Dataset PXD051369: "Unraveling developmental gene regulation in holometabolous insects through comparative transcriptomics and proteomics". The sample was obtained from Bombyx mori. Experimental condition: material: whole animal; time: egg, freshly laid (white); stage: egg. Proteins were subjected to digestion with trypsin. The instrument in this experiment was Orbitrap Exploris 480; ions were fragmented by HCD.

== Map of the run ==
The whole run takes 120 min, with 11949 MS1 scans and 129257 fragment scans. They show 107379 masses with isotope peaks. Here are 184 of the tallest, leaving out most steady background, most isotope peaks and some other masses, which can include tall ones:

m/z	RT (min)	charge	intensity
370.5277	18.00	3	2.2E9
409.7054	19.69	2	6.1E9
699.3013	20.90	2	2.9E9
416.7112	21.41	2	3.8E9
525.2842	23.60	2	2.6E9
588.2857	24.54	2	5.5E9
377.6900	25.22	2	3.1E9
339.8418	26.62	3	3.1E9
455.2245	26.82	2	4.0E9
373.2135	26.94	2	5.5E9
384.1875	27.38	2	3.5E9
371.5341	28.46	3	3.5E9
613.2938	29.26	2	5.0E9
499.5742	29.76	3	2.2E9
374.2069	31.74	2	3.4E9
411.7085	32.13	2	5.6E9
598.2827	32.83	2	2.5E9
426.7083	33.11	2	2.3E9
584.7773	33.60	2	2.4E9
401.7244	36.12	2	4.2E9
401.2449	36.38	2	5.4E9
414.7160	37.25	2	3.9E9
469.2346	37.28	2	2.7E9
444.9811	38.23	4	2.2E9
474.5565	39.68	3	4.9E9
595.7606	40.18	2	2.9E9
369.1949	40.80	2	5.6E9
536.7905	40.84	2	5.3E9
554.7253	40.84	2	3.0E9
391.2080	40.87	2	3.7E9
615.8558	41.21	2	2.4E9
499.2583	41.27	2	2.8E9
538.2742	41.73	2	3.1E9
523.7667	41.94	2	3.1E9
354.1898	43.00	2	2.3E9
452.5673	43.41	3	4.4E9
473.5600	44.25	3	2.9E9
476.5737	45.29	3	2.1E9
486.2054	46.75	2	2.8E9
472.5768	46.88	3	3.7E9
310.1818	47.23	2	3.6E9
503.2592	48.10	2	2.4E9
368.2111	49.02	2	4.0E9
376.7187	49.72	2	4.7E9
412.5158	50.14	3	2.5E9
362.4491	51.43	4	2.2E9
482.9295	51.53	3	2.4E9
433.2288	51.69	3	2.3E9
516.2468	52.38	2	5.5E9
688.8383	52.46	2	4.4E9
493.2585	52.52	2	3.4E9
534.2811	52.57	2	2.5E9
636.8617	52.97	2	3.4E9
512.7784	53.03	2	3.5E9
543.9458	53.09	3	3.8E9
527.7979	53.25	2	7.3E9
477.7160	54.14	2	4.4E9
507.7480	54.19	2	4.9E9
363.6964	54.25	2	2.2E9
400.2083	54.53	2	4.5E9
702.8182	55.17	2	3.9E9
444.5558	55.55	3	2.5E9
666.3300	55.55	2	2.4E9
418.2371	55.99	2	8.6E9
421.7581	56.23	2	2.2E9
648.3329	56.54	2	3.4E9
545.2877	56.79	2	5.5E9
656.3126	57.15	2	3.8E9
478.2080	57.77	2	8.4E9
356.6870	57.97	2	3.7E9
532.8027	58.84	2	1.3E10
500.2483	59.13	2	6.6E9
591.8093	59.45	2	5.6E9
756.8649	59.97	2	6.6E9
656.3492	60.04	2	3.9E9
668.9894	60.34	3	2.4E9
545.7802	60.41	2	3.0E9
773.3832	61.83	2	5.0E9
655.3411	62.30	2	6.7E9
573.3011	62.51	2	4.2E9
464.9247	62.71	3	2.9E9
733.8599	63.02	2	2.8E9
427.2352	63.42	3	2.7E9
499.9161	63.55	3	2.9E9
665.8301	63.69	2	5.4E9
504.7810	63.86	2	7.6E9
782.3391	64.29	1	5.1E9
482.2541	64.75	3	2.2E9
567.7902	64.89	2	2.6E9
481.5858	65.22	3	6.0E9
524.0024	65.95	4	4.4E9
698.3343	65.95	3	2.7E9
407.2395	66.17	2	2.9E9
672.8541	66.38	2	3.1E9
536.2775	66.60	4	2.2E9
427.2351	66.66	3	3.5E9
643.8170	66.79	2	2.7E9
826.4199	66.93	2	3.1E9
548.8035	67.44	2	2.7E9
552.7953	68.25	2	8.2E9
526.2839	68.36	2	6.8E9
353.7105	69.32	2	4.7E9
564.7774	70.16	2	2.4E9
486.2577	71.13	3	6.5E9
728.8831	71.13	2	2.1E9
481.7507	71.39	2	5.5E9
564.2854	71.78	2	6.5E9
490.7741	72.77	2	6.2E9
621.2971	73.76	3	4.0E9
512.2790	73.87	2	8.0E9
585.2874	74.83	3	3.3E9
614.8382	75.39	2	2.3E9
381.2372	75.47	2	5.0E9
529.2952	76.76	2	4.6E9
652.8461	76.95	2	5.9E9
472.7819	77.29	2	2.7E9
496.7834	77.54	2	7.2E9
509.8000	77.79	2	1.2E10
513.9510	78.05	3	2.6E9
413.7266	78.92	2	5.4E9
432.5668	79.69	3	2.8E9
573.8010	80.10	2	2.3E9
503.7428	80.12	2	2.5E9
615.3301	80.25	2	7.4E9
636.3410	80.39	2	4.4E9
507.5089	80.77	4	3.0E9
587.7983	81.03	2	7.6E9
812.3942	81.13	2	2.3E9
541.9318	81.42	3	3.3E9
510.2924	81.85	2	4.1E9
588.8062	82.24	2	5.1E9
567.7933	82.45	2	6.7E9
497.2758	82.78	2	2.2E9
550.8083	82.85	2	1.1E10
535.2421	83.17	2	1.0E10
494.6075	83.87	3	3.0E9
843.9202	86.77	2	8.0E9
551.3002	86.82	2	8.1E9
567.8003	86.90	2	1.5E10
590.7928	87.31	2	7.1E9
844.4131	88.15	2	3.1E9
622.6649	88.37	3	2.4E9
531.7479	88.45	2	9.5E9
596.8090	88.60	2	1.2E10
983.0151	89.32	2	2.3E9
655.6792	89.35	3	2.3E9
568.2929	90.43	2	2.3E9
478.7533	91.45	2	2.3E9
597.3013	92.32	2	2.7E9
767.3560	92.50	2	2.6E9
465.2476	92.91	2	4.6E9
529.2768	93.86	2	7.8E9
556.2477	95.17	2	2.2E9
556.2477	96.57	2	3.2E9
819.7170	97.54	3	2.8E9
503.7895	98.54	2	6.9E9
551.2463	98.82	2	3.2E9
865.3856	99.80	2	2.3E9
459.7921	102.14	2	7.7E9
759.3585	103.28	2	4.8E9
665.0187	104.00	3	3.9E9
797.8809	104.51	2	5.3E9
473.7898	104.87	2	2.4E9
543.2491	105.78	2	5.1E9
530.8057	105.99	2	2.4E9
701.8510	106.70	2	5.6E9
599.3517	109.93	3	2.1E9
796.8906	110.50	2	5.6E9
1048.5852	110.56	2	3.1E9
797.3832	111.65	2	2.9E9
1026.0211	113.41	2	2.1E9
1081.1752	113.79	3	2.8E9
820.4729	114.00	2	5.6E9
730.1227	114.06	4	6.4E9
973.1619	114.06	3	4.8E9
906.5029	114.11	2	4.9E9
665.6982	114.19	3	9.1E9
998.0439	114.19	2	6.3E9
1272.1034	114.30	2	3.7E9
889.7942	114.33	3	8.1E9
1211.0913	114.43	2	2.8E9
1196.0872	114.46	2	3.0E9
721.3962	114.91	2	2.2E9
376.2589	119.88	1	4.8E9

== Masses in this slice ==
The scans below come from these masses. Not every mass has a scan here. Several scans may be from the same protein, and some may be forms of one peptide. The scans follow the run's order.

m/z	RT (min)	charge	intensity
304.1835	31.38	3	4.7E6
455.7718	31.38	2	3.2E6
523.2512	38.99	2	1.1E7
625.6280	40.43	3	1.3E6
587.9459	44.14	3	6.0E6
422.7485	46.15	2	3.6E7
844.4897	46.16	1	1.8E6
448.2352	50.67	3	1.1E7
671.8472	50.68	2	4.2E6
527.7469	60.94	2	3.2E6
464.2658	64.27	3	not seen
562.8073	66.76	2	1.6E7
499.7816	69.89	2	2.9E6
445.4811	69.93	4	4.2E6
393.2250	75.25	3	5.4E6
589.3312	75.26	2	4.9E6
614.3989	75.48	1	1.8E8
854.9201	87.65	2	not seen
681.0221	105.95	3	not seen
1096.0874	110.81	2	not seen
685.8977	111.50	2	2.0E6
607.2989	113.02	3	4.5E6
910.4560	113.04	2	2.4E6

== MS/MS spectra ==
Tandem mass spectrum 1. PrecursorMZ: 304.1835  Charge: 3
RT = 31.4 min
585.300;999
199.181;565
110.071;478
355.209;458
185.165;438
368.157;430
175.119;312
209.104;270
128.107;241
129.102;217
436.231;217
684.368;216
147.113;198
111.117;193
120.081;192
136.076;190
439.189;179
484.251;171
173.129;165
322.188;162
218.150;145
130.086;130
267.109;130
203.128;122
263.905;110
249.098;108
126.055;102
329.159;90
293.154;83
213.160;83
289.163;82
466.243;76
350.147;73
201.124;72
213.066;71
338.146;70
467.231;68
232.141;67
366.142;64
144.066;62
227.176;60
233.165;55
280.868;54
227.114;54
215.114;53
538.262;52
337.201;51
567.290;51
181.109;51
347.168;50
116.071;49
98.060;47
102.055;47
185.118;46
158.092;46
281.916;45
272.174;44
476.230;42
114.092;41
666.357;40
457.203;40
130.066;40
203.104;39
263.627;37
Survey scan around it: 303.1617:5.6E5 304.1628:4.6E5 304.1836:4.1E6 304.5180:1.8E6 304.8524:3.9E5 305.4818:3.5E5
Ion assignments: 147.113 is y1, 218.150 is y2, 355.209 is y3, 484.251 is y4, 585.300 is y5, 293.154 is y5^2+, 684.368 is y6, 227.176 is b2, 129.102 is y1-H2O, 130.086 is y1-NH3, 201.124 is y2-NH3, 337.201 is y3-H2O, 466.243 is y4-H2O, 567.290 is y5-H2O, 666.357 is y6-H2O, 199.181 is a2, 181.109 is internal HA-CO, 185.165 is internal IV-CO, 209.104 is internal HA, 213.160 is internal IV, 249.098 is internal EH-H2O, 267.109 is internal EH, 338.146 is internal EHA, 350.147 is internal TEH-H2O, 368.157 is internal TEH, 102.055 is E immonium, 110.071 is H immonium
Hits:
* LIVTEHAK (very high)
From: Phosphopantothenoylcysteine decarboxylase (A0A8R1WHP2)

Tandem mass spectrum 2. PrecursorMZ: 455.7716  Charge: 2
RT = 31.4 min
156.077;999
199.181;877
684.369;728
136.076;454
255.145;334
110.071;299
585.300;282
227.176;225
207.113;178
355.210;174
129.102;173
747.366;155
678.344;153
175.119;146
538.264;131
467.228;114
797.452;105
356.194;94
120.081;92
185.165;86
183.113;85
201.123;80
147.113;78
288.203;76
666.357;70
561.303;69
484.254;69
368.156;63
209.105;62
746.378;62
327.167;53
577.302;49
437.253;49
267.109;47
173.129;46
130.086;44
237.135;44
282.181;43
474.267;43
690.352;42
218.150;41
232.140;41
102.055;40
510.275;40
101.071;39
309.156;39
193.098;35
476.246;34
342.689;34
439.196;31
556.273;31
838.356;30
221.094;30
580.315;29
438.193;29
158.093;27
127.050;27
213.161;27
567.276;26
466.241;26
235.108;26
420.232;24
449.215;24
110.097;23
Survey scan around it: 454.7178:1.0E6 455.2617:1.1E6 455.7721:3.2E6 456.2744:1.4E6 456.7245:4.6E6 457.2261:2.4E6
Same neutral mass as scan 1, in a different charge state and at about the same time. Recurring here: that scan's b2, y1, y2, y3, y4, y5 and y6.
Ion assignments: 147.113 is y1, 218.150 is y2, 355.210 is y3, 484.254 is y4, 585.300 is y5, 684.369 is y6, 342.689 is y6^2+, 797.452 is y7, 227.176 is b2, 129.102 is y1-H2O, 130.086 is y1-NH3, 201.123 is y2-NH3, 466.241 is y4-H2O, 467.228 is y4-NH3, 666.357 is y6-H2O, 199.181 is a2, 185.165 is internal IV-CO, 209.105 is internal HA, 213.161 is internal IV, 267.109 is internal EH, 368.156 is internal TEH, 439.196 is internal TEHA, 102.055 is E immonium, 110.071 is H immonium
Hits:
* LIVTEHAK (very high)
From: Phosphopantothenoylcysteine decarboxylase (A0A8R1WHP2)

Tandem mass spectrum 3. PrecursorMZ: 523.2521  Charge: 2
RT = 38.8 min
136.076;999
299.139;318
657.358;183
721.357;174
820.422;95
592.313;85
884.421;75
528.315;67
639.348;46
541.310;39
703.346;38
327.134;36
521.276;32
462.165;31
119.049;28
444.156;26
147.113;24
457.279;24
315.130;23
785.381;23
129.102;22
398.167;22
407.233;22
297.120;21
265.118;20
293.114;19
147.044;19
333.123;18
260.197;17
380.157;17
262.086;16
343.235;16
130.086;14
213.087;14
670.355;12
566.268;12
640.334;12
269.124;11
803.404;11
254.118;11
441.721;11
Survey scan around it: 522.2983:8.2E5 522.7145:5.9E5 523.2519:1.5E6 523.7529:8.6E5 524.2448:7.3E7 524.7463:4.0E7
Ion assignments: 541.310 is y5, 670.355 is y6, 785.381 is y7, 441.721 is y8^2+, 213.087 is internal PD, 136.076 is Y immonium
Hits:
* YPDEPPTAR (very high)
From: UBC core domain-containing protein (101743376, A0A8R1WNF7)
Probably co-isolated: YYEANM[Oxidation]IK (2+), giving 147.113 is y1, 260.197 is y2, 327.134 is b2, 407.233 is y3, 521.276 is y4, 592.313 is y5, 721.357 is y6, 884.421 is y7

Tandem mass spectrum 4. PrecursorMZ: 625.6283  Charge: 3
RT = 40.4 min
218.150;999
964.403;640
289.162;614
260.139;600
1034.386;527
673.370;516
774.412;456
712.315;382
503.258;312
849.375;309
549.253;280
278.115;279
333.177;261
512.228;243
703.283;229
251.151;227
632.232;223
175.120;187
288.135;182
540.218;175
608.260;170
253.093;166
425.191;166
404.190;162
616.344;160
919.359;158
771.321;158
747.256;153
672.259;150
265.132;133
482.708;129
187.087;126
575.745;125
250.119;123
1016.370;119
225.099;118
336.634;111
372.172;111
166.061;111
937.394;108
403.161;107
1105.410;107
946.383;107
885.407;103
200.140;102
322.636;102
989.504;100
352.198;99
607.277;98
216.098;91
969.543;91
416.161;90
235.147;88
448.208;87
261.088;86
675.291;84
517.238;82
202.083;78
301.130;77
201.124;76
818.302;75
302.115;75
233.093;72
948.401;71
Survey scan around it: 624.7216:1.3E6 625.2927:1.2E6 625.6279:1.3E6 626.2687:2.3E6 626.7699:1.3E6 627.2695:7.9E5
Ion assignments: 175.120 is y1, 289.162 is y2, 404.190 is y3, 503.258 is y4, 616.344 is y5, 673.370 is y6, 774.412 is y7, 989.504 is y9, 251.151 is b2, 512.228 is b4, 672.259 is b5, 336.634 is b5^2+, 608.260 is b5-CH4SO
Hits:
* IHM[Oxidation]NC[Carbamidomethyl]VNSQTGLVDNR via the M+1 peak (high)
From: UBC core domain-containing protein (101743376, A0A8R1WNF7)

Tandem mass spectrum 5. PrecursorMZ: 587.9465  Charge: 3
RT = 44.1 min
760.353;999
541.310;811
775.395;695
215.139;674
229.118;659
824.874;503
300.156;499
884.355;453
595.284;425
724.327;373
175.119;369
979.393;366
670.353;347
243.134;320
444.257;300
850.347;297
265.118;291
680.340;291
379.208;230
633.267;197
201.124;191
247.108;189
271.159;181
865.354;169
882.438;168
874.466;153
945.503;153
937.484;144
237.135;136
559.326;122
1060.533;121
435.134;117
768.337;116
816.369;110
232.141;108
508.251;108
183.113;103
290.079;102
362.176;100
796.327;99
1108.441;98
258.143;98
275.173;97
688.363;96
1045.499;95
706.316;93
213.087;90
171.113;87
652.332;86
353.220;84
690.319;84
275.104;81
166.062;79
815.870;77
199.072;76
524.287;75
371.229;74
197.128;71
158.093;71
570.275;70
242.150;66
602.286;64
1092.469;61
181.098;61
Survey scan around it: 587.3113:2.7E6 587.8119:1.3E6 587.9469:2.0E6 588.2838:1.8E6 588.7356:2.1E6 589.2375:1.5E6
Ion assignments: 175.119 is y1, 444.257 is y4, 541.310 is y5, 271.159 is y5^2+, 670.353 is y6, 882.438 is y8, 1045.499 is y9, 680.340 is y12^2+, 760.353 is y13^2+, 824.874 is y14^2+, 243.134 is b2, 158.093 is y1-NH3, 524.287 is y5-NH3, 815.870 is y14-H2O^2+, 816.369 is y14-NH3^2+, 215.139 is a2, 213.087 is internal PD, 290.079 is internal EC[Carbamidomethyl]
Hits:
* IEC[Carbamidomethyl]GTRYPDEPPTAR (very high)
From: UBC core domain-containing protein (101743376, A0A8R1WNF7)

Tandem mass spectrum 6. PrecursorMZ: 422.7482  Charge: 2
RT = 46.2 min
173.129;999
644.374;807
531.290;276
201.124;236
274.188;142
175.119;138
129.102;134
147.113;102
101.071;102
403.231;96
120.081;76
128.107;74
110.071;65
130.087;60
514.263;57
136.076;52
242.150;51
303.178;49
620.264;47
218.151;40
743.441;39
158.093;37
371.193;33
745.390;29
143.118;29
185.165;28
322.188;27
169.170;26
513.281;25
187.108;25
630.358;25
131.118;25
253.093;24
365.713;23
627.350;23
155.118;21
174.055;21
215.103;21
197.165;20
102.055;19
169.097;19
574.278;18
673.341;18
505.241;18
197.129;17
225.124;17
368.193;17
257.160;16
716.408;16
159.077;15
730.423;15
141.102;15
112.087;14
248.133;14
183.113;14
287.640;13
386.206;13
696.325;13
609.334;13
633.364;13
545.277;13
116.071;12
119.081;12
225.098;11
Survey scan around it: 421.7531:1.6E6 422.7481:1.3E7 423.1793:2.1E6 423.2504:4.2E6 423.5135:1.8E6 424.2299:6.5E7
Ion assignments: 175.119 is y1, 274.188 is y2, 403.231 is y3, 531.290 is y4, 644.374 is y5, 743.441 is y6, 201.124 is b2, 158.093 is y1-NH3, 257.160 is y2-NH3, 386.206 is y3-NH3, 513.281 is y4-H2O, 514.263 is y4-NH3, 627.350 is y5-NH3, 183.113 is b2-H2O, 173.129 is a2, 242.150 is internal LQ, 371.193 is internal LQE, 101.071 is Q immonium, 102.055 is E immonium, 112.087 is R-NH3 immonium
Hits:
* TVLQEVR (high)
From: UBC core domain-containing protein (101743376, A0A8R1WNF7)

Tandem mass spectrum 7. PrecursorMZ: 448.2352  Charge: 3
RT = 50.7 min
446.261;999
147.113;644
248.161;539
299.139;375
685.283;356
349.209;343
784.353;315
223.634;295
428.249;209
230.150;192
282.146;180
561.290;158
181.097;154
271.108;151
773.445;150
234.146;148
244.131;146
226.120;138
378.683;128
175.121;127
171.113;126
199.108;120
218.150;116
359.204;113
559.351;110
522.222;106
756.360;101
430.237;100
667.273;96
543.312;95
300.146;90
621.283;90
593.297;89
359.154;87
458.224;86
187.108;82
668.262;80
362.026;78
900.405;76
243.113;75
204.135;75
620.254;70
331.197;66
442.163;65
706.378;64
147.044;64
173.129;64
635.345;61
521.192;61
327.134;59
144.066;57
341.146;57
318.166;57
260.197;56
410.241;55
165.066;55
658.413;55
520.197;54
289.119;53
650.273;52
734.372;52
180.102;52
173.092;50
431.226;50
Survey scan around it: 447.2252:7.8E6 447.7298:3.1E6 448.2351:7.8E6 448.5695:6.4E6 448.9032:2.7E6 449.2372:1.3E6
Ion assignments: 147.113 is y1, 248.161 is y2, 349.209 is y3, 446.261 is y4, 223.634 is y4^2+, 559.351 is y5, 658.413 is y6, 773.445 is y7, 327.134 is b2, 442.163 is b3, 685.283 is b5, 784.353 is b6, 230.150 is y2-H2O, 331.197 is y3-H2O, 428.249 is y4-H2O, 667.273 is b5-H2O, 668.262 is b5-NH3, 299.139 is a2, 756.360 is a6, 171.113 is internal PT-CO, 181.097 is internal PT-H2O, 199.108 is internal PT, 244.131 is internal DK, 359.154 is internal DKD, 458.224 is internal DKDV, 522.222 is internal YDKD
Hits:
* YYDKDVLPTTK (very high)
From: Coatomer subunit zeta (COPZ, D2Y4R7)

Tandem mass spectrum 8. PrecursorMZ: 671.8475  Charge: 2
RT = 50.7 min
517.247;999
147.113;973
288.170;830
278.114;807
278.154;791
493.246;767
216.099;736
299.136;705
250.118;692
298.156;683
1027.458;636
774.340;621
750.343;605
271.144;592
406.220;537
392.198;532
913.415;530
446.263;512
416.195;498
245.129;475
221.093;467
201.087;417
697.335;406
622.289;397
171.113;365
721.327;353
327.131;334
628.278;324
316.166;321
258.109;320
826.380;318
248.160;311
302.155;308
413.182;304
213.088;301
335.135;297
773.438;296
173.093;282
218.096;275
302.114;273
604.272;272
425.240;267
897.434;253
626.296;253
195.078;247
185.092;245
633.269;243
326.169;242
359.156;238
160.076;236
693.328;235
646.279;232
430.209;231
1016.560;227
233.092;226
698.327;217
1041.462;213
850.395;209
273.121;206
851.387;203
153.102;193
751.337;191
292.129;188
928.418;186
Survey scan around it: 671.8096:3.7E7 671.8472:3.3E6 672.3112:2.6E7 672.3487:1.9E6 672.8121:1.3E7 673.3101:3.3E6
The same neutral mass as scan 7, at another charge and at about the same time. The peaks in common include that scan's b2, y1, y2, y4 and y7.
Ion assignments: 147.113 is y1, 248.160 is y2, 446.263 is y4, 773.438 is y7, 1016.560 is y9, 327.131 is b2, 897.434 is b7, 299.136 is a2
Hits:
* YYDKDVLPTTK (high)
From: Coatomer subunit zeta (COPZ, D2Y4R7)

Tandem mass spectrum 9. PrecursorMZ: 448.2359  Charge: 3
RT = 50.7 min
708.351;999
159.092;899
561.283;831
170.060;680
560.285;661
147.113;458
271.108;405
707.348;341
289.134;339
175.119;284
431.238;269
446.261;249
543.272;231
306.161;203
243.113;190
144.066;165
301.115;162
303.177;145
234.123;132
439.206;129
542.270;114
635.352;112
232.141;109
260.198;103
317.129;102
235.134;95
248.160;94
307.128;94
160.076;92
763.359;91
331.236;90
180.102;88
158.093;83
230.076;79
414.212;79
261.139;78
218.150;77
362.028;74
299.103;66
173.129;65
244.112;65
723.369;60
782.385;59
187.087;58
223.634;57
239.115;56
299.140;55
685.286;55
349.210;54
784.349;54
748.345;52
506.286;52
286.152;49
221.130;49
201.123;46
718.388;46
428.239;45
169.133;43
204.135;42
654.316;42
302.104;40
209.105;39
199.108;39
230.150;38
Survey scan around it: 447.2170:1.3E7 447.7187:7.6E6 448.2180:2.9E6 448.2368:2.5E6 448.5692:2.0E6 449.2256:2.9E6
Same precursor as scan 7 and at about the same time. Shared peaks include scan 7's b5, b6, y1, y2, y3, y4 and y4^2+.
Ion assignments: 147.113 is y1, 248.160 is y2, 349.210 is y3, 446.261 is y4, 223.634 is y4^2+, 685.286 is b5, 784.349 is b6, 230.150 is y2-H2O, 299.140 is a2
Hits:
* YYDKDVLPTTK (high)
From: Coatomer subunit zeta (COPZ, D2Y4R7)

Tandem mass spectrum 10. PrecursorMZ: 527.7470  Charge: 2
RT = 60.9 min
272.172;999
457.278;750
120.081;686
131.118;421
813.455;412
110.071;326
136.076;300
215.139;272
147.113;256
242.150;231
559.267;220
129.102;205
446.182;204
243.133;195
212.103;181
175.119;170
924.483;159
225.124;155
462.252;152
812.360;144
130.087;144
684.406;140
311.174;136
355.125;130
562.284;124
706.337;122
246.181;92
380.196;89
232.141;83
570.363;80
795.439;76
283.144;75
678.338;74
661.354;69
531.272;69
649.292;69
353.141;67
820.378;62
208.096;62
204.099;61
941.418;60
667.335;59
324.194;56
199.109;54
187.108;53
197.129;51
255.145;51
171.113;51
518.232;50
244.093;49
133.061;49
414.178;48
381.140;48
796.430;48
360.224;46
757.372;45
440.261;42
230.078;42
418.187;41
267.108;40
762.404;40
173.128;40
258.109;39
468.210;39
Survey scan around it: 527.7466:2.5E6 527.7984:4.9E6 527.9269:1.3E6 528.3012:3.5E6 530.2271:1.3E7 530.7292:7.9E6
Ion assignments: 175.119 is y1, 272.172 is y2, 649.292 is y5, 812.360 is y6, 941.418 is y7, 243.133 is b2, 255.145 is y2-NH3, 225.124 is b2-H2O, 215.139 is a2, 120.081 is F immonium, 136.076 is Y immonium
Hits:
* LEYFDDPR (high)
* IEYFDDPR (very low)
These differ only by I and L, which have the same mass.
From: Glucose-methanol-choline oxidoreductase N-terminal domain-containing protein (A0A8R2GDV7)
Probably co-isolated: LQENLPNVK (2+), giving 147.113 is y1, 242.150 is b2, 246.181 is y2, 360.224 is y3, 457.278 is y4, 570.363 is y5, 684.406 is y6

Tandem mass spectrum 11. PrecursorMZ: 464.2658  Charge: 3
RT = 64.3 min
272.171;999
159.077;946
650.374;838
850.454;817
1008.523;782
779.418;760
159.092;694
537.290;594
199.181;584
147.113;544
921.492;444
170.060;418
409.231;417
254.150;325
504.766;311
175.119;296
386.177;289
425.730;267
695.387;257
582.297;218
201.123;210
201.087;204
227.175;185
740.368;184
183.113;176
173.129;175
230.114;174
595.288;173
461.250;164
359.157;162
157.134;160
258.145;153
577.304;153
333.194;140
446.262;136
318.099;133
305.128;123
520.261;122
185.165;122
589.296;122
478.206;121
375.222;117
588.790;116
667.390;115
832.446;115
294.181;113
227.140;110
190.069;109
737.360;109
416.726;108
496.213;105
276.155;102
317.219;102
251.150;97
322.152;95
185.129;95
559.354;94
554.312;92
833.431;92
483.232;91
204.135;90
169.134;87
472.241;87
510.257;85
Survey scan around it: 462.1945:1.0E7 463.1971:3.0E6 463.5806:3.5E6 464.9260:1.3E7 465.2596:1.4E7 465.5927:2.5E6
Ion assignments: 147.113 is y1, 204.135 is y2, 317.219 is y3, 446.262 is y4, 667.390 is y12^2+, 386.177 is b4, 483.232 is b5, 582.297 is b6, 695.387 is b7, 832.446 is b8, 416.726 is b8^2+
Hits:
* GRGDPVLHIELGK (high)
From: Phosphopantothenoylcysteine decarboxylase (A0A8R1WHP2)
Probably co-isolated: SAILSAAELQHPR (3+), giving 159.077 is b2, 175.119 is y1, 272.171 is y2, 409.231 is y3, 537.290 is y4, 650.374 is y5, 779.418 is y6, 850.454 is y7, 921.492 is y8, 1008.523 is y9

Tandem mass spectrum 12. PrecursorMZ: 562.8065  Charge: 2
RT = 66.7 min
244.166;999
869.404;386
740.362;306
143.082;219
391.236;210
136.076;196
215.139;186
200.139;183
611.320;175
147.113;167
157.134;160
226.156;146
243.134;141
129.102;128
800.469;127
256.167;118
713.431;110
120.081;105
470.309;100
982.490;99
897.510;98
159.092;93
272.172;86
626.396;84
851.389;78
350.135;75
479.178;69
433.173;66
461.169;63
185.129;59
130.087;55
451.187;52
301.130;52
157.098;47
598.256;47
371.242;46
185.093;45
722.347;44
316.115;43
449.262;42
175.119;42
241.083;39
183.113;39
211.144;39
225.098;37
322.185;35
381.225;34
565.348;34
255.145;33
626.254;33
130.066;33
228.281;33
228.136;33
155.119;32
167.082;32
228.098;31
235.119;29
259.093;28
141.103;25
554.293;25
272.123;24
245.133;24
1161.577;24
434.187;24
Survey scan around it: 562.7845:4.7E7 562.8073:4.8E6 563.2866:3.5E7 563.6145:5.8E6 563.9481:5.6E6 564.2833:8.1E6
Ion assignments: 175.119 is y1, 272.172 is y2, 371.242 is y3, 470.309 is y4, 626.396 is y6, 713.431 is y7, 800.469 is y8, 897.510 is y9, 449.262 is y9^2+, 228.098 is b2, 255.145 is y2-NH3, 554.293 is precursor-NH3^2+
Hits:
* [Acetyl]-ANPSSGVVVPR (high)
From: UBC core domain-containing protein (101743376, A0A8R1WNF7)
Probably co-isolated: AAIEEGYFPK (2+), giving 143.082 is b2, 147.113 is y1, 244.166 is y2, 256.167 is b3, 391.236 is y3, 611.320 is y5, 740.362 is y6, 869.404 is y7, 982.490 is y8

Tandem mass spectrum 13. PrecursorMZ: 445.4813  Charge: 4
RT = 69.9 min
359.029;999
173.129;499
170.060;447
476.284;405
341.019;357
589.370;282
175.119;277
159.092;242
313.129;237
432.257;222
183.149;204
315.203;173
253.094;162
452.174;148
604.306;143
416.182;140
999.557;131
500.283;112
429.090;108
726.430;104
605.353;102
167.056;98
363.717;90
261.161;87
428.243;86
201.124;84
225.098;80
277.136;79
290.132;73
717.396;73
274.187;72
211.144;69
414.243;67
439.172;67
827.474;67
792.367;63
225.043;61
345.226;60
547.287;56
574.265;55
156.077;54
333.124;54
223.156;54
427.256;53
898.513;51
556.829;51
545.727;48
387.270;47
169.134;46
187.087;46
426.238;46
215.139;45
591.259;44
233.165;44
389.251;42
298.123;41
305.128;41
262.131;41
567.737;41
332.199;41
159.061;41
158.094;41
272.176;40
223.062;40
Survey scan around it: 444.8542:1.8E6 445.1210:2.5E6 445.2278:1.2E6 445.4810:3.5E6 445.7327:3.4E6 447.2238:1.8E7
Ion assignments: 175.119 is y1, 389.251 is y3, 476.284 is y4, 589.370 is y5, 726.430 is y6, 363.717 is y6^2+, 827.474 is y7, 414.243 is y7^2+, 898.513 is y8, 999.557 is y9, 500.283 is y9^2+, 556.829 is y10^2+, 605.353 is y11^2+, 158.094 is y1-NH3, 290.132 is a2, 439.172 is internal WDH, 159.092 is W immonium
Hits:
* MWDHPITATHISTLR (very high)
From: Phosphopantothenoylcysteine decarboxylase (A0A8R1WHP2)

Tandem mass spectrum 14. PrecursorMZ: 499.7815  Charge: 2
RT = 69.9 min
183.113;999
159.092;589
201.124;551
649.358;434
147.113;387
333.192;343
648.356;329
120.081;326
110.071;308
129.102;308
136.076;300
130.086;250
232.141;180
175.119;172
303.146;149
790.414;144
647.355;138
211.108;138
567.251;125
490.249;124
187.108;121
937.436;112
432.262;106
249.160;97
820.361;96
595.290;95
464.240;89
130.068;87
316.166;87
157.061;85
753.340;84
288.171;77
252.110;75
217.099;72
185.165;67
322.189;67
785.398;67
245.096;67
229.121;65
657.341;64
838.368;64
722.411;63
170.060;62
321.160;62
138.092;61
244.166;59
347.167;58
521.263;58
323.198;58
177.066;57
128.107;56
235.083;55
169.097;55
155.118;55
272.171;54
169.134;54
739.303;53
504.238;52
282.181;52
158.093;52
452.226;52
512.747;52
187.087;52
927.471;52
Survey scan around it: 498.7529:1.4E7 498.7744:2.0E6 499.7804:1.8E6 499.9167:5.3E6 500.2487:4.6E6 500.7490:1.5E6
Ion assignments: 147.113 is y1, 722.411 is y6, 129.102 is y1-H2O, 130.086 is y1-NH3, 249.160 is a2, 136.076 is Y immonium
Hits:
* IYAEIYVK (high)
From: Trafficking protein particle complex subunit (692910, Q2F5V3)

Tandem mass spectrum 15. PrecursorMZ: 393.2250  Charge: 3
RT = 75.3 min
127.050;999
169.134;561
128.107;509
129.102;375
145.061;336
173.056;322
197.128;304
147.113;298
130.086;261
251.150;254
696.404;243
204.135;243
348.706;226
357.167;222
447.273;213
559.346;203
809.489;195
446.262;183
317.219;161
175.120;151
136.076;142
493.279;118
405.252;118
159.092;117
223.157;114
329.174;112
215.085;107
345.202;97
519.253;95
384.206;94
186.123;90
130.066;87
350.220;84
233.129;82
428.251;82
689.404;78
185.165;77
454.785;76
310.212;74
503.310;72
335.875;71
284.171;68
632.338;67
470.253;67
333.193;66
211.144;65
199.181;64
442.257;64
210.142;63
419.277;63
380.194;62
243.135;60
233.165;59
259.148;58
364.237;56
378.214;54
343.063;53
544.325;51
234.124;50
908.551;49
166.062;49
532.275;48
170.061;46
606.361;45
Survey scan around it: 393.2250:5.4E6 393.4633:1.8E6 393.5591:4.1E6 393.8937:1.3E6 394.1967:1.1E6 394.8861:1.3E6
Relative to scan 11, the neutral mass is about 213.12 Da lighter. Shared peaks include scan 11's y1, y2, y3 and y4. Shifted by that mass: scan 11's b4 to 173.056 (b2 here).
Ion assignments: 147.113 is y1, 204.135 is y2, 317.219 is y3, 446.262 is y4, 559.346 is y5, 696.404 is y6, 348.706 is y6^2+, 809.489 is y7, 405.252 is y7^2+, 908.551 is y8, 454.785 is y8^2+, 503.310 is y9^2+, 335.875 is y9^3+, 173.056 is b2, 129.102 is y1-H2O, 130.086 is y1-NH3, 186.123 is y2-H2O, 428.251 is y4-H2O, 145.061 is a2, 310.212 is internal PVL, 350.220 is internal VLH, 364.237 is internal LHI, 380.194 is internal HIE, 447.273 is internal PVLH, 493.279 is internal LHIE
Hits:
* GDPVLHIELGK (very high)
From: Phosphopantothenoylcysteine decarboxylase (A0A8R1WHP2)

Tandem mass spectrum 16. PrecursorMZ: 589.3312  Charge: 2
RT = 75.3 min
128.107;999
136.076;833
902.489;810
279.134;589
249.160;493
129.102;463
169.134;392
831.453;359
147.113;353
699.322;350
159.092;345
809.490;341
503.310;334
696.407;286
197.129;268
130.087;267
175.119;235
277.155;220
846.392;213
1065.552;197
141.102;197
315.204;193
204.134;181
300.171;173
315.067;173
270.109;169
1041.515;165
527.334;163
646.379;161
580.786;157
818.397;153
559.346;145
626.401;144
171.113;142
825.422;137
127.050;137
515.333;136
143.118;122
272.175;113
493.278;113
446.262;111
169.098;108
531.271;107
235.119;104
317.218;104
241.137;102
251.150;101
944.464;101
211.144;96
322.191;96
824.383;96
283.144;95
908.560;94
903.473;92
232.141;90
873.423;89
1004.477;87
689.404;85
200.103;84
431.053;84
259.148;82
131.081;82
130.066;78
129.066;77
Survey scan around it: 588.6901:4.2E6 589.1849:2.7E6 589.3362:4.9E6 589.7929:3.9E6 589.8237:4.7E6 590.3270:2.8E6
Same neutral mass as scan 15, in a different charge state and at about the same time. Recurring here: that scan's y2, y3, y4, y5, y6, y7, y8 and y9^2+.
Ion assignments: 147.113 is y1, 204.134 is y2, 317.218 is y3, 446.262 is y4, 559.346 is y5, 696.407 is y6, 809.490 is y7, 908.560 is y8, 503.310 is y9^2+, 270.109 is b3, 129.102 is y1-H2O, 130.087 is y1-NH3
Hits:
* GDPVLHIELGK (very high)
From: Phosphopantothenoylcysteine decarboxylase (A0A8R1WHP2)

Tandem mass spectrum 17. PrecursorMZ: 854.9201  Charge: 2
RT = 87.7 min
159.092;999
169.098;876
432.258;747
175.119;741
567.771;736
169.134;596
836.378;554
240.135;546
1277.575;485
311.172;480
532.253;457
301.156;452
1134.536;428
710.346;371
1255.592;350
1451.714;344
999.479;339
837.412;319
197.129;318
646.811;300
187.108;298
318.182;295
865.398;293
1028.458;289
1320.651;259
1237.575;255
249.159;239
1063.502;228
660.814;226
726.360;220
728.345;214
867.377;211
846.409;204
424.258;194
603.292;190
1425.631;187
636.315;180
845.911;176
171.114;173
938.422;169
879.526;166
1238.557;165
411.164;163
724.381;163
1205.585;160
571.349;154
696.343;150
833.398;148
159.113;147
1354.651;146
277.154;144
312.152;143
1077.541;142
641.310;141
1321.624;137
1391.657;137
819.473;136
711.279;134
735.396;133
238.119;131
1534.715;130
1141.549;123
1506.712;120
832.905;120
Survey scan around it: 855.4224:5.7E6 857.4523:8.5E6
Ion assignments: 175.119 is y1, 636.315 is y5, 735.396 is y6, 1077.541 is y9, 1237.575 is y10, 1425.631 is y12, 171.114 is b2, 1534.715 is b14, 1506.712 is a14, 845.911 is precursor-H2O^2+, 846.409 is precursor-NH3^2+
Hits:
* VALGMC[Carbamidomethyl]DNLVTC[Carbamidomethyl]TVR (high)
From: Phosphopantothenoylcysteine decarboxylase (A0A8R1WHP2)

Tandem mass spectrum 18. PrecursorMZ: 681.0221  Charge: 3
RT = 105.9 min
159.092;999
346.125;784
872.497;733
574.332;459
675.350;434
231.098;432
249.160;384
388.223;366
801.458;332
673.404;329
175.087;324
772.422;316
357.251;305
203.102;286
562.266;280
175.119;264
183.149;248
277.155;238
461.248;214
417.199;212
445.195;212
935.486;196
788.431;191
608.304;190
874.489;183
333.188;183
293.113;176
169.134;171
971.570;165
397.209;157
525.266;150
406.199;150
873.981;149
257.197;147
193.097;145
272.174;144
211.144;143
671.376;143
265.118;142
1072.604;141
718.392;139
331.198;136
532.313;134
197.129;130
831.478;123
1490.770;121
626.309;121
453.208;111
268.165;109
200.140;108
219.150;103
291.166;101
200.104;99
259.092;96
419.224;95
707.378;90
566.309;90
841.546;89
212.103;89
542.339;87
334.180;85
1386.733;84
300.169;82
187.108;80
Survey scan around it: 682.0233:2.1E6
Ion assignments: 175.119 is y1, 333.188 is y3, 461.248 is y4, 574.332 is y5, 673.404 is y6, 801.458 is y7, 872.497 is y8, 971.570 is y9, 1072.604 is y10, 1386.733 is y13, 231.098 is b2, 346.125 is b3, 445.195 is b4, 203.102 is a2, 417.199 is a4, 675.350 is precursor-NH3^3+, 268.165 is internal PLG, 397.209 is internal PLGE, 525.266 is internal PLGEQ
Hits:
* TEDVPLGEQTVAQVLQSAR (very high)
From: Coatomer subunit zeta (COPZ, D2Y4R7)

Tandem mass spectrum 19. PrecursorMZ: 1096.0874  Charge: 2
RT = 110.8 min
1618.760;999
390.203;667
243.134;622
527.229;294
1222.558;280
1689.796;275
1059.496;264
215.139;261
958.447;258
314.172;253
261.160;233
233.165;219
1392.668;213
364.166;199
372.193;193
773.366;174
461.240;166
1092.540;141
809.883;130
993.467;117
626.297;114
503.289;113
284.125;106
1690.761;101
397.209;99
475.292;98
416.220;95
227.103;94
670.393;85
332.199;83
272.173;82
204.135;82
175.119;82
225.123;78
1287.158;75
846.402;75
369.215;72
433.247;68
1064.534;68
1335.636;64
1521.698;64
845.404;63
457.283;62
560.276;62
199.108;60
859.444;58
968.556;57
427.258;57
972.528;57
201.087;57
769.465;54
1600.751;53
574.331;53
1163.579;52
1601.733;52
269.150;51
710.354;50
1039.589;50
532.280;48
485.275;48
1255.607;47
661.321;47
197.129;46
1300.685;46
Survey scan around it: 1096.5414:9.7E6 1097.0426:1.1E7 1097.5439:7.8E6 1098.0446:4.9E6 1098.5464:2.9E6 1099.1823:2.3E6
Ion assignments: no assignments
Hits: none found
Several fragments fit a peptide of similar m/z: ELFIAPEGLYTGQFVYC[Carbamidomethyl]GK (2+), giving 204.135 is y2, 243.134 is b2, 364.166 is y3, 390.203 is b3, 503.289 is b4, 527.229 is y4, 626.297 is y5, 773.366 is y6, 958.447 is y8, 1059.496 is y9, 1222.558 is y10, 1335.636 is y11, 1392.668 is y12, 1521.698 is y13, 1618.760 is y14, 1689.796 is y15

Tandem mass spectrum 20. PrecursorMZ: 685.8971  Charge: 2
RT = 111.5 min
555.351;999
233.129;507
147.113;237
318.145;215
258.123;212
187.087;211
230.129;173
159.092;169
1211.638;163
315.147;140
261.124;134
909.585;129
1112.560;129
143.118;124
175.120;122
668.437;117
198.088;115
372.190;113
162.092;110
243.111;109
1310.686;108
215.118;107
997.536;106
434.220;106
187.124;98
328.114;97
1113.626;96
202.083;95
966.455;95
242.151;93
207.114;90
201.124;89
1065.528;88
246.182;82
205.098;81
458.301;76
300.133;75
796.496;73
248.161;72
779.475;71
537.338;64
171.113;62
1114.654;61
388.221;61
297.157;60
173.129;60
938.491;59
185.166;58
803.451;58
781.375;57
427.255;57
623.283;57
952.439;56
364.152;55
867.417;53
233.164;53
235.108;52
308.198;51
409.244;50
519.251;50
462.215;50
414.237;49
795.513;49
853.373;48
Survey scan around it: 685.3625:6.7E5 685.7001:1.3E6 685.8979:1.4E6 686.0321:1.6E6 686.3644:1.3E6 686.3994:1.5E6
Ion assignments: 147.113 is y1, 248.161 is y2, 458.301 is y4, 555.351 is y5, 668.437 is y6, 796.496 is y7, 909.585 is y8, 258.123 is b2, 315.147 is b3, 462.215 is b4, 537.338 is y5-H2O, 779.475 is y7-NH3, 230.129 is a2, 434.220 is a4, 308.198 is internal IPP, 409.244 is internal PPIT, 159.092 is W immonium
Hits:
* AWGFIQIPPITK (very high)
From: Phosphopantothenoylcysteine decarboxylase (A0A8R1WHP2)

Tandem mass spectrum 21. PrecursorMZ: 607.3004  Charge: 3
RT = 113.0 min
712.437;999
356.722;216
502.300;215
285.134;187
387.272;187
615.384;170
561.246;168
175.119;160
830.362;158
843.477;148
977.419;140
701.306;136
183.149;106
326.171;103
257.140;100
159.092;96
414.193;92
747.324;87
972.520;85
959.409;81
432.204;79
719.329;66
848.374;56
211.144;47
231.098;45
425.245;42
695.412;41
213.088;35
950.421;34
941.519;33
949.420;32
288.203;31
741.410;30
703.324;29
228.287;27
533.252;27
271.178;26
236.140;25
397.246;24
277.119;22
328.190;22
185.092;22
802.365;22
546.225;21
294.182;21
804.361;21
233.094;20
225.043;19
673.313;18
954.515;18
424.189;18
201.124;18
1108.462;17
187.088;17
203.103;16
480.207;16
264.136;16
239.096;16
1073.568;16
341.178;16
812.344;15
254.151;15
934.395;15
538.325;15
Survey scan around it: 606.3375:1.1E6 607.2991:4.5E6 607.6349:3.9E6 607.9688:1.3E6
Ion assignments: 175.119 is y1, 288.203 is y2, 387.272 is y3, 502.300 is y4, 615.384 is y5, 712.437 is y6, 356.722 is y6^2+, 843.477 is y7, 972.520 is y8, 1073.568 is y9, 285.134 is b2, 432.204 is b3, 561.246 is b4, 747.324 is b5, 848.374 is b6, 977.419 is b7, 1108.462 is b8, 271.178 is y2-NH3, 695.412 is y6-NH3, 954.515 is y8-H2O, 414.193 is b3-H2O, 830.362 is b6-H2O, 959.409 is b7-H2O, 480.207 is b7-H2O^2+, 257.140 is a2, 533.252 is a4, 719.329 is a5, 949.420 is a7, 183.149 is internal PL-CO, 203.103 is internal TE-CO, 211.144 is internal PL, 213.088 is internal TE-H2O, 231.098 is internal TE, 277.119 is internal FE, 326.171 is internal PLD, 424.189 is internal FFE, 538.325 is internal PLDVL, 159.092 is W immonium, 950.421 is a7 M+1
Hits:
* HFFEWTEMPLDVLR (very high)
From: Phosphopantothenoylcysteine decarboxylase (A0A8R1WHP2)

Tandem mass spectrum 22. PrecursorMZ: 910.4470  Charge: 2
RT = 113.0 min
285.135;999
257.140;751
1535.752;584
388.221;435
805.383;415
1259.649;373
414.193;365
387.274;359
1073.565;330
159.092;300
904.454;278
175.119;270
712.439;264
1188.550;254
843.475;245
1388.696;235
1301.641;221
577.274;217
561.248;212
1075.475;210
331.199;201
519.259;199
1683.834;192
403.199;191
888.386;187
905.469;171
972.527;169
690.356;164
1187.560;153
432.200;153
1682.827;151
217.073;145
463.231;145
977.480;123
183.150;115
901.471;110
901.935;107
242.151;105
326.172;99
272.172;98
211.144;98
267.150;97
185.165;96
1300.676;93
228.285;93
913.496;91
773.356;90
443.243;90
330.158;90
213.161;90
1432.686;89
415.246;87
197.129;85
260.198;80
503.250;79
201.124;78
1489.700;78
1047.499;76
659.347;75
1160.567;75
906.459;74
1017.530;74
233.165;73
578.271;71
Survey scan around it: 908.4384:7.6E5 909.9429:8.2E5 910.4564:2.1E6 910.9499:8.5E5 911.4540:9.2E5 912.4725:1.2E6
Same neutral mass as scan 21, at another charge and at about the same time. Recurring here: scan 21's b3, b4, y1, y3, y6, y7, y8 and y9.
Ion assignments: 175.119 is y1, 387.274 is y3, 712.439 is y6, 843.475 is y7, 972.527 is y8, 1073.565 is y9, 1259.649 is y10, 1388.696 is y11, 1535.752 is y12, 1682.827 is y13, 285.135 is b2, 432.200 is b3, 561.248 is b4, 414.193 is b3-H2O, 257.140 is a2, 901.935 is precursor-NH3^2+, 183.150 is internal PL-CO, 185.165 is internal VL-CO, 211.144 is internal PL, 213.161 is internal VL, 326.172 is internal PLD, 159.092 is W immonium, 1683.834 is y13 M+1
Hits:
* HFFEWTEMPLDVLR (very high)
From: Phosphopantothenoylcysteine decarboxylase (A0A8R1WHP2)

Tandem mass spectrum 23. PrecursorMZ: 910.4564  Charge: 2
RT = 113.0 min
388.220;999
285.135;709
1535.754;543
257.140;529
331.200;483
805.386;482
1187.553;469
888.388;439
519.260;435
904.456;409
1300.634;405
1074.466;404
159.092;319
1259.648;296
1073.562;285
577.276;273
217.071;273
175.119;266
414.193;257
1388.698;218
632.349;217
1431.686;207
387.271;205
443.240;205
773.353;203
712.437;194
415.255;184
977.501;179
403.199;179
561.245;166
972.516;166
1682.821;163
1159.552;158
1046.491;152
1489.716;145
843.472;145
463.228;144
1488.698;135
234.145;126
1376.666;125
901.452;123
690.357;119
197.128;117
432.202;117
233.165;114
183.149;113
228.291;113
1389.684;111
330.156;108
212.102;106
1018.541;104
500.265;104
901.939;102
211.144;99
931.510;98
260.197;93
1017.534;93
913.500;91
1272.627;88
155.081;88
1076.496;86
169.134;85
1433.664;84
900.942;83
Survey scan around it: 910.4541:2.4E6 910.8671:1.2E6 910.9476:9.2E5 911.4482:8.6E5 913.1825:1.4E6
The same precursor as scan 22 and at about the same time. The peaks in common include scan 22's y3, y6, y7, y8, y9, y10, y12 and y13.
Ion assignments: 175.119 is y1, 387.271 is y3, 712.437 is y6, 843.472 is y7, 972.516 is y8, 1073.562 is y9, 1259.648 is y10, 1535.754 is y12, 1682.821 is y13, 285.135 is b2, 432.202 is b3, 561.245 is b4, 414.193 is b3-H2O, 257.140 is a2, 901.939 is precursor-NH3^2+, 159.092 is W immonium
Hits:
* HFFEWTEMPLDVLR (high)
From: Phosphopantothenoylcysteine decarboxylase (A0A8R1WHP2)

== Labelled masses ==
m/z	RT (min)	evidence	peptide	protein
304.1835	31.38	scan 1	LIVTEHAK	Phosphopantothenoylcysteine decarboxylase (A0A8R1WHP2)
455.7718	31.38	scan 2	LIVTEHAK	Phosphopantothenoylcysteine decarboxylase (A0A8R1WHP2)
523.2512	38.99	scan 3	YPDEPPTAR	UBC core domain-containing protein (A0A8R1WNF7)
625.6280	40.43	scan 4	IHM[Oxidation]NC[Carbamidomethyl]VNSQTGLVDNR via the M+1 peak	UBC core domain-containing protein (A0A8R1WNF7)
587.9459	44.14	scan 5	IEC[Carbamidomethyl]GTRYPDEPPTAR	UBC core domain-containing protein (A0A8R1WNF7)
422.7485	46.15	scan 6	TVLQEVR	UBC core domain-containing protein (A0A8R1WNF7)
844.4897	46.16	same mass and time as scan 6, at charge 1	TVLQEVR	UBC core domain-containing protein (A0A8R1WNF7)
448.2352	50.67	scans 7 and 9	YYDKDVLPTTK	COPZ
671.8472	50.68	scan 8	YYDKDVLPTTK	COPZ
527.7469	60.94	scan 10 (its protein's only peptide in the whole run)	LEYFDDPR	Glucose-methanol-choline oxidoreductase N-terminal domain-containing protein (A0A8R2GDV7) (rests on one peptide)
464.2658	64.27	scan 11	GRGDPVLHIELGK	Phosphopantothenoylcysteine decarboxylase (A0A8R1WHP2)
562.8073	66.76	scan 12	[Acetyl]-ANPSSGVVVPR	UBC core domain-containing protein (A0A8R1WNF7)
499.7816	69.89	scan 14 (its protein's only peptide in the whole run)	IYAEIYVK	Trafficking protein particle complex subunit (Q2F5V3) (rests on one peptide)
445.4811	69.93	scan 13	MWDHPITATHISTLR	Phosphopantothenoylcysteine decarboxylase (A0A8R1WHP2)
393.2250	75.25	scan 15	GDPVLHIELGK	Phosphopantothenoylcysteine decarboxylase (A0A8R1WHP2)
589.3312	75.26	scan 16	GDPVLHIELGK	Phosphopantothenoylcysteine decarboxylase (A0A8R1WHP2)
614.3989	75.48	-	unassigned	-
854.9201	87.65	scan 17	VALGMC[Carbamidomethyl]DNLVTC[Carbamidomethyl]TVR	Phosphopantothenoylcysteine decarboxylase (A0A8R1WHP2)
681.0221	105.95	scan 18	TEDVPLGEQTVAQVLQSAR	COPZ
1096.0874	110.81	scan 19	unassigned	-
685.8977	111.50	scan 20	AWGFIQIPPITK	Phosphopantothenoylcysteine decarboxylase (A0A8R1WHP2)
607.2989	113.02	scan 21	HFFEWTEMPLDVLR	Phosphopantothenoylcysteine decarboxylase (A0A8R1WHP2)
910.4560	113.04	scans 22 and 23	HFFEWTEMPLDVLR	Phosphopantothenoylcysteine decarboxylase (A0A8R1WHP2)

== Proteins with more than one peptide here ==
- Scans 1, 2, 11, 13, 15, 16, 17, 20, 21, 22 and 23: 7 peptides of Phosphopantothenoylcysteine decarboxylase (A0A8R1WHP2). These scans cover residues 44-65, 77-89, 107-121 and 139-165 of its 199 residues.
- Scans 3, 4, 5, 6 and 12: 5 peptides of UBC core domain-containing protein (101743376, A0A8R1WNF7). These scans cover residues 2-12, 68-82, 87-102 and 118-124 of its 144 residues.
- Scans 7, 8, 9 and 18: 2 peptides of Coatomer subunit zeta (COPZ, D2Y4R7). These scans cover residues 35-45 and 156-174 of its 183 residues.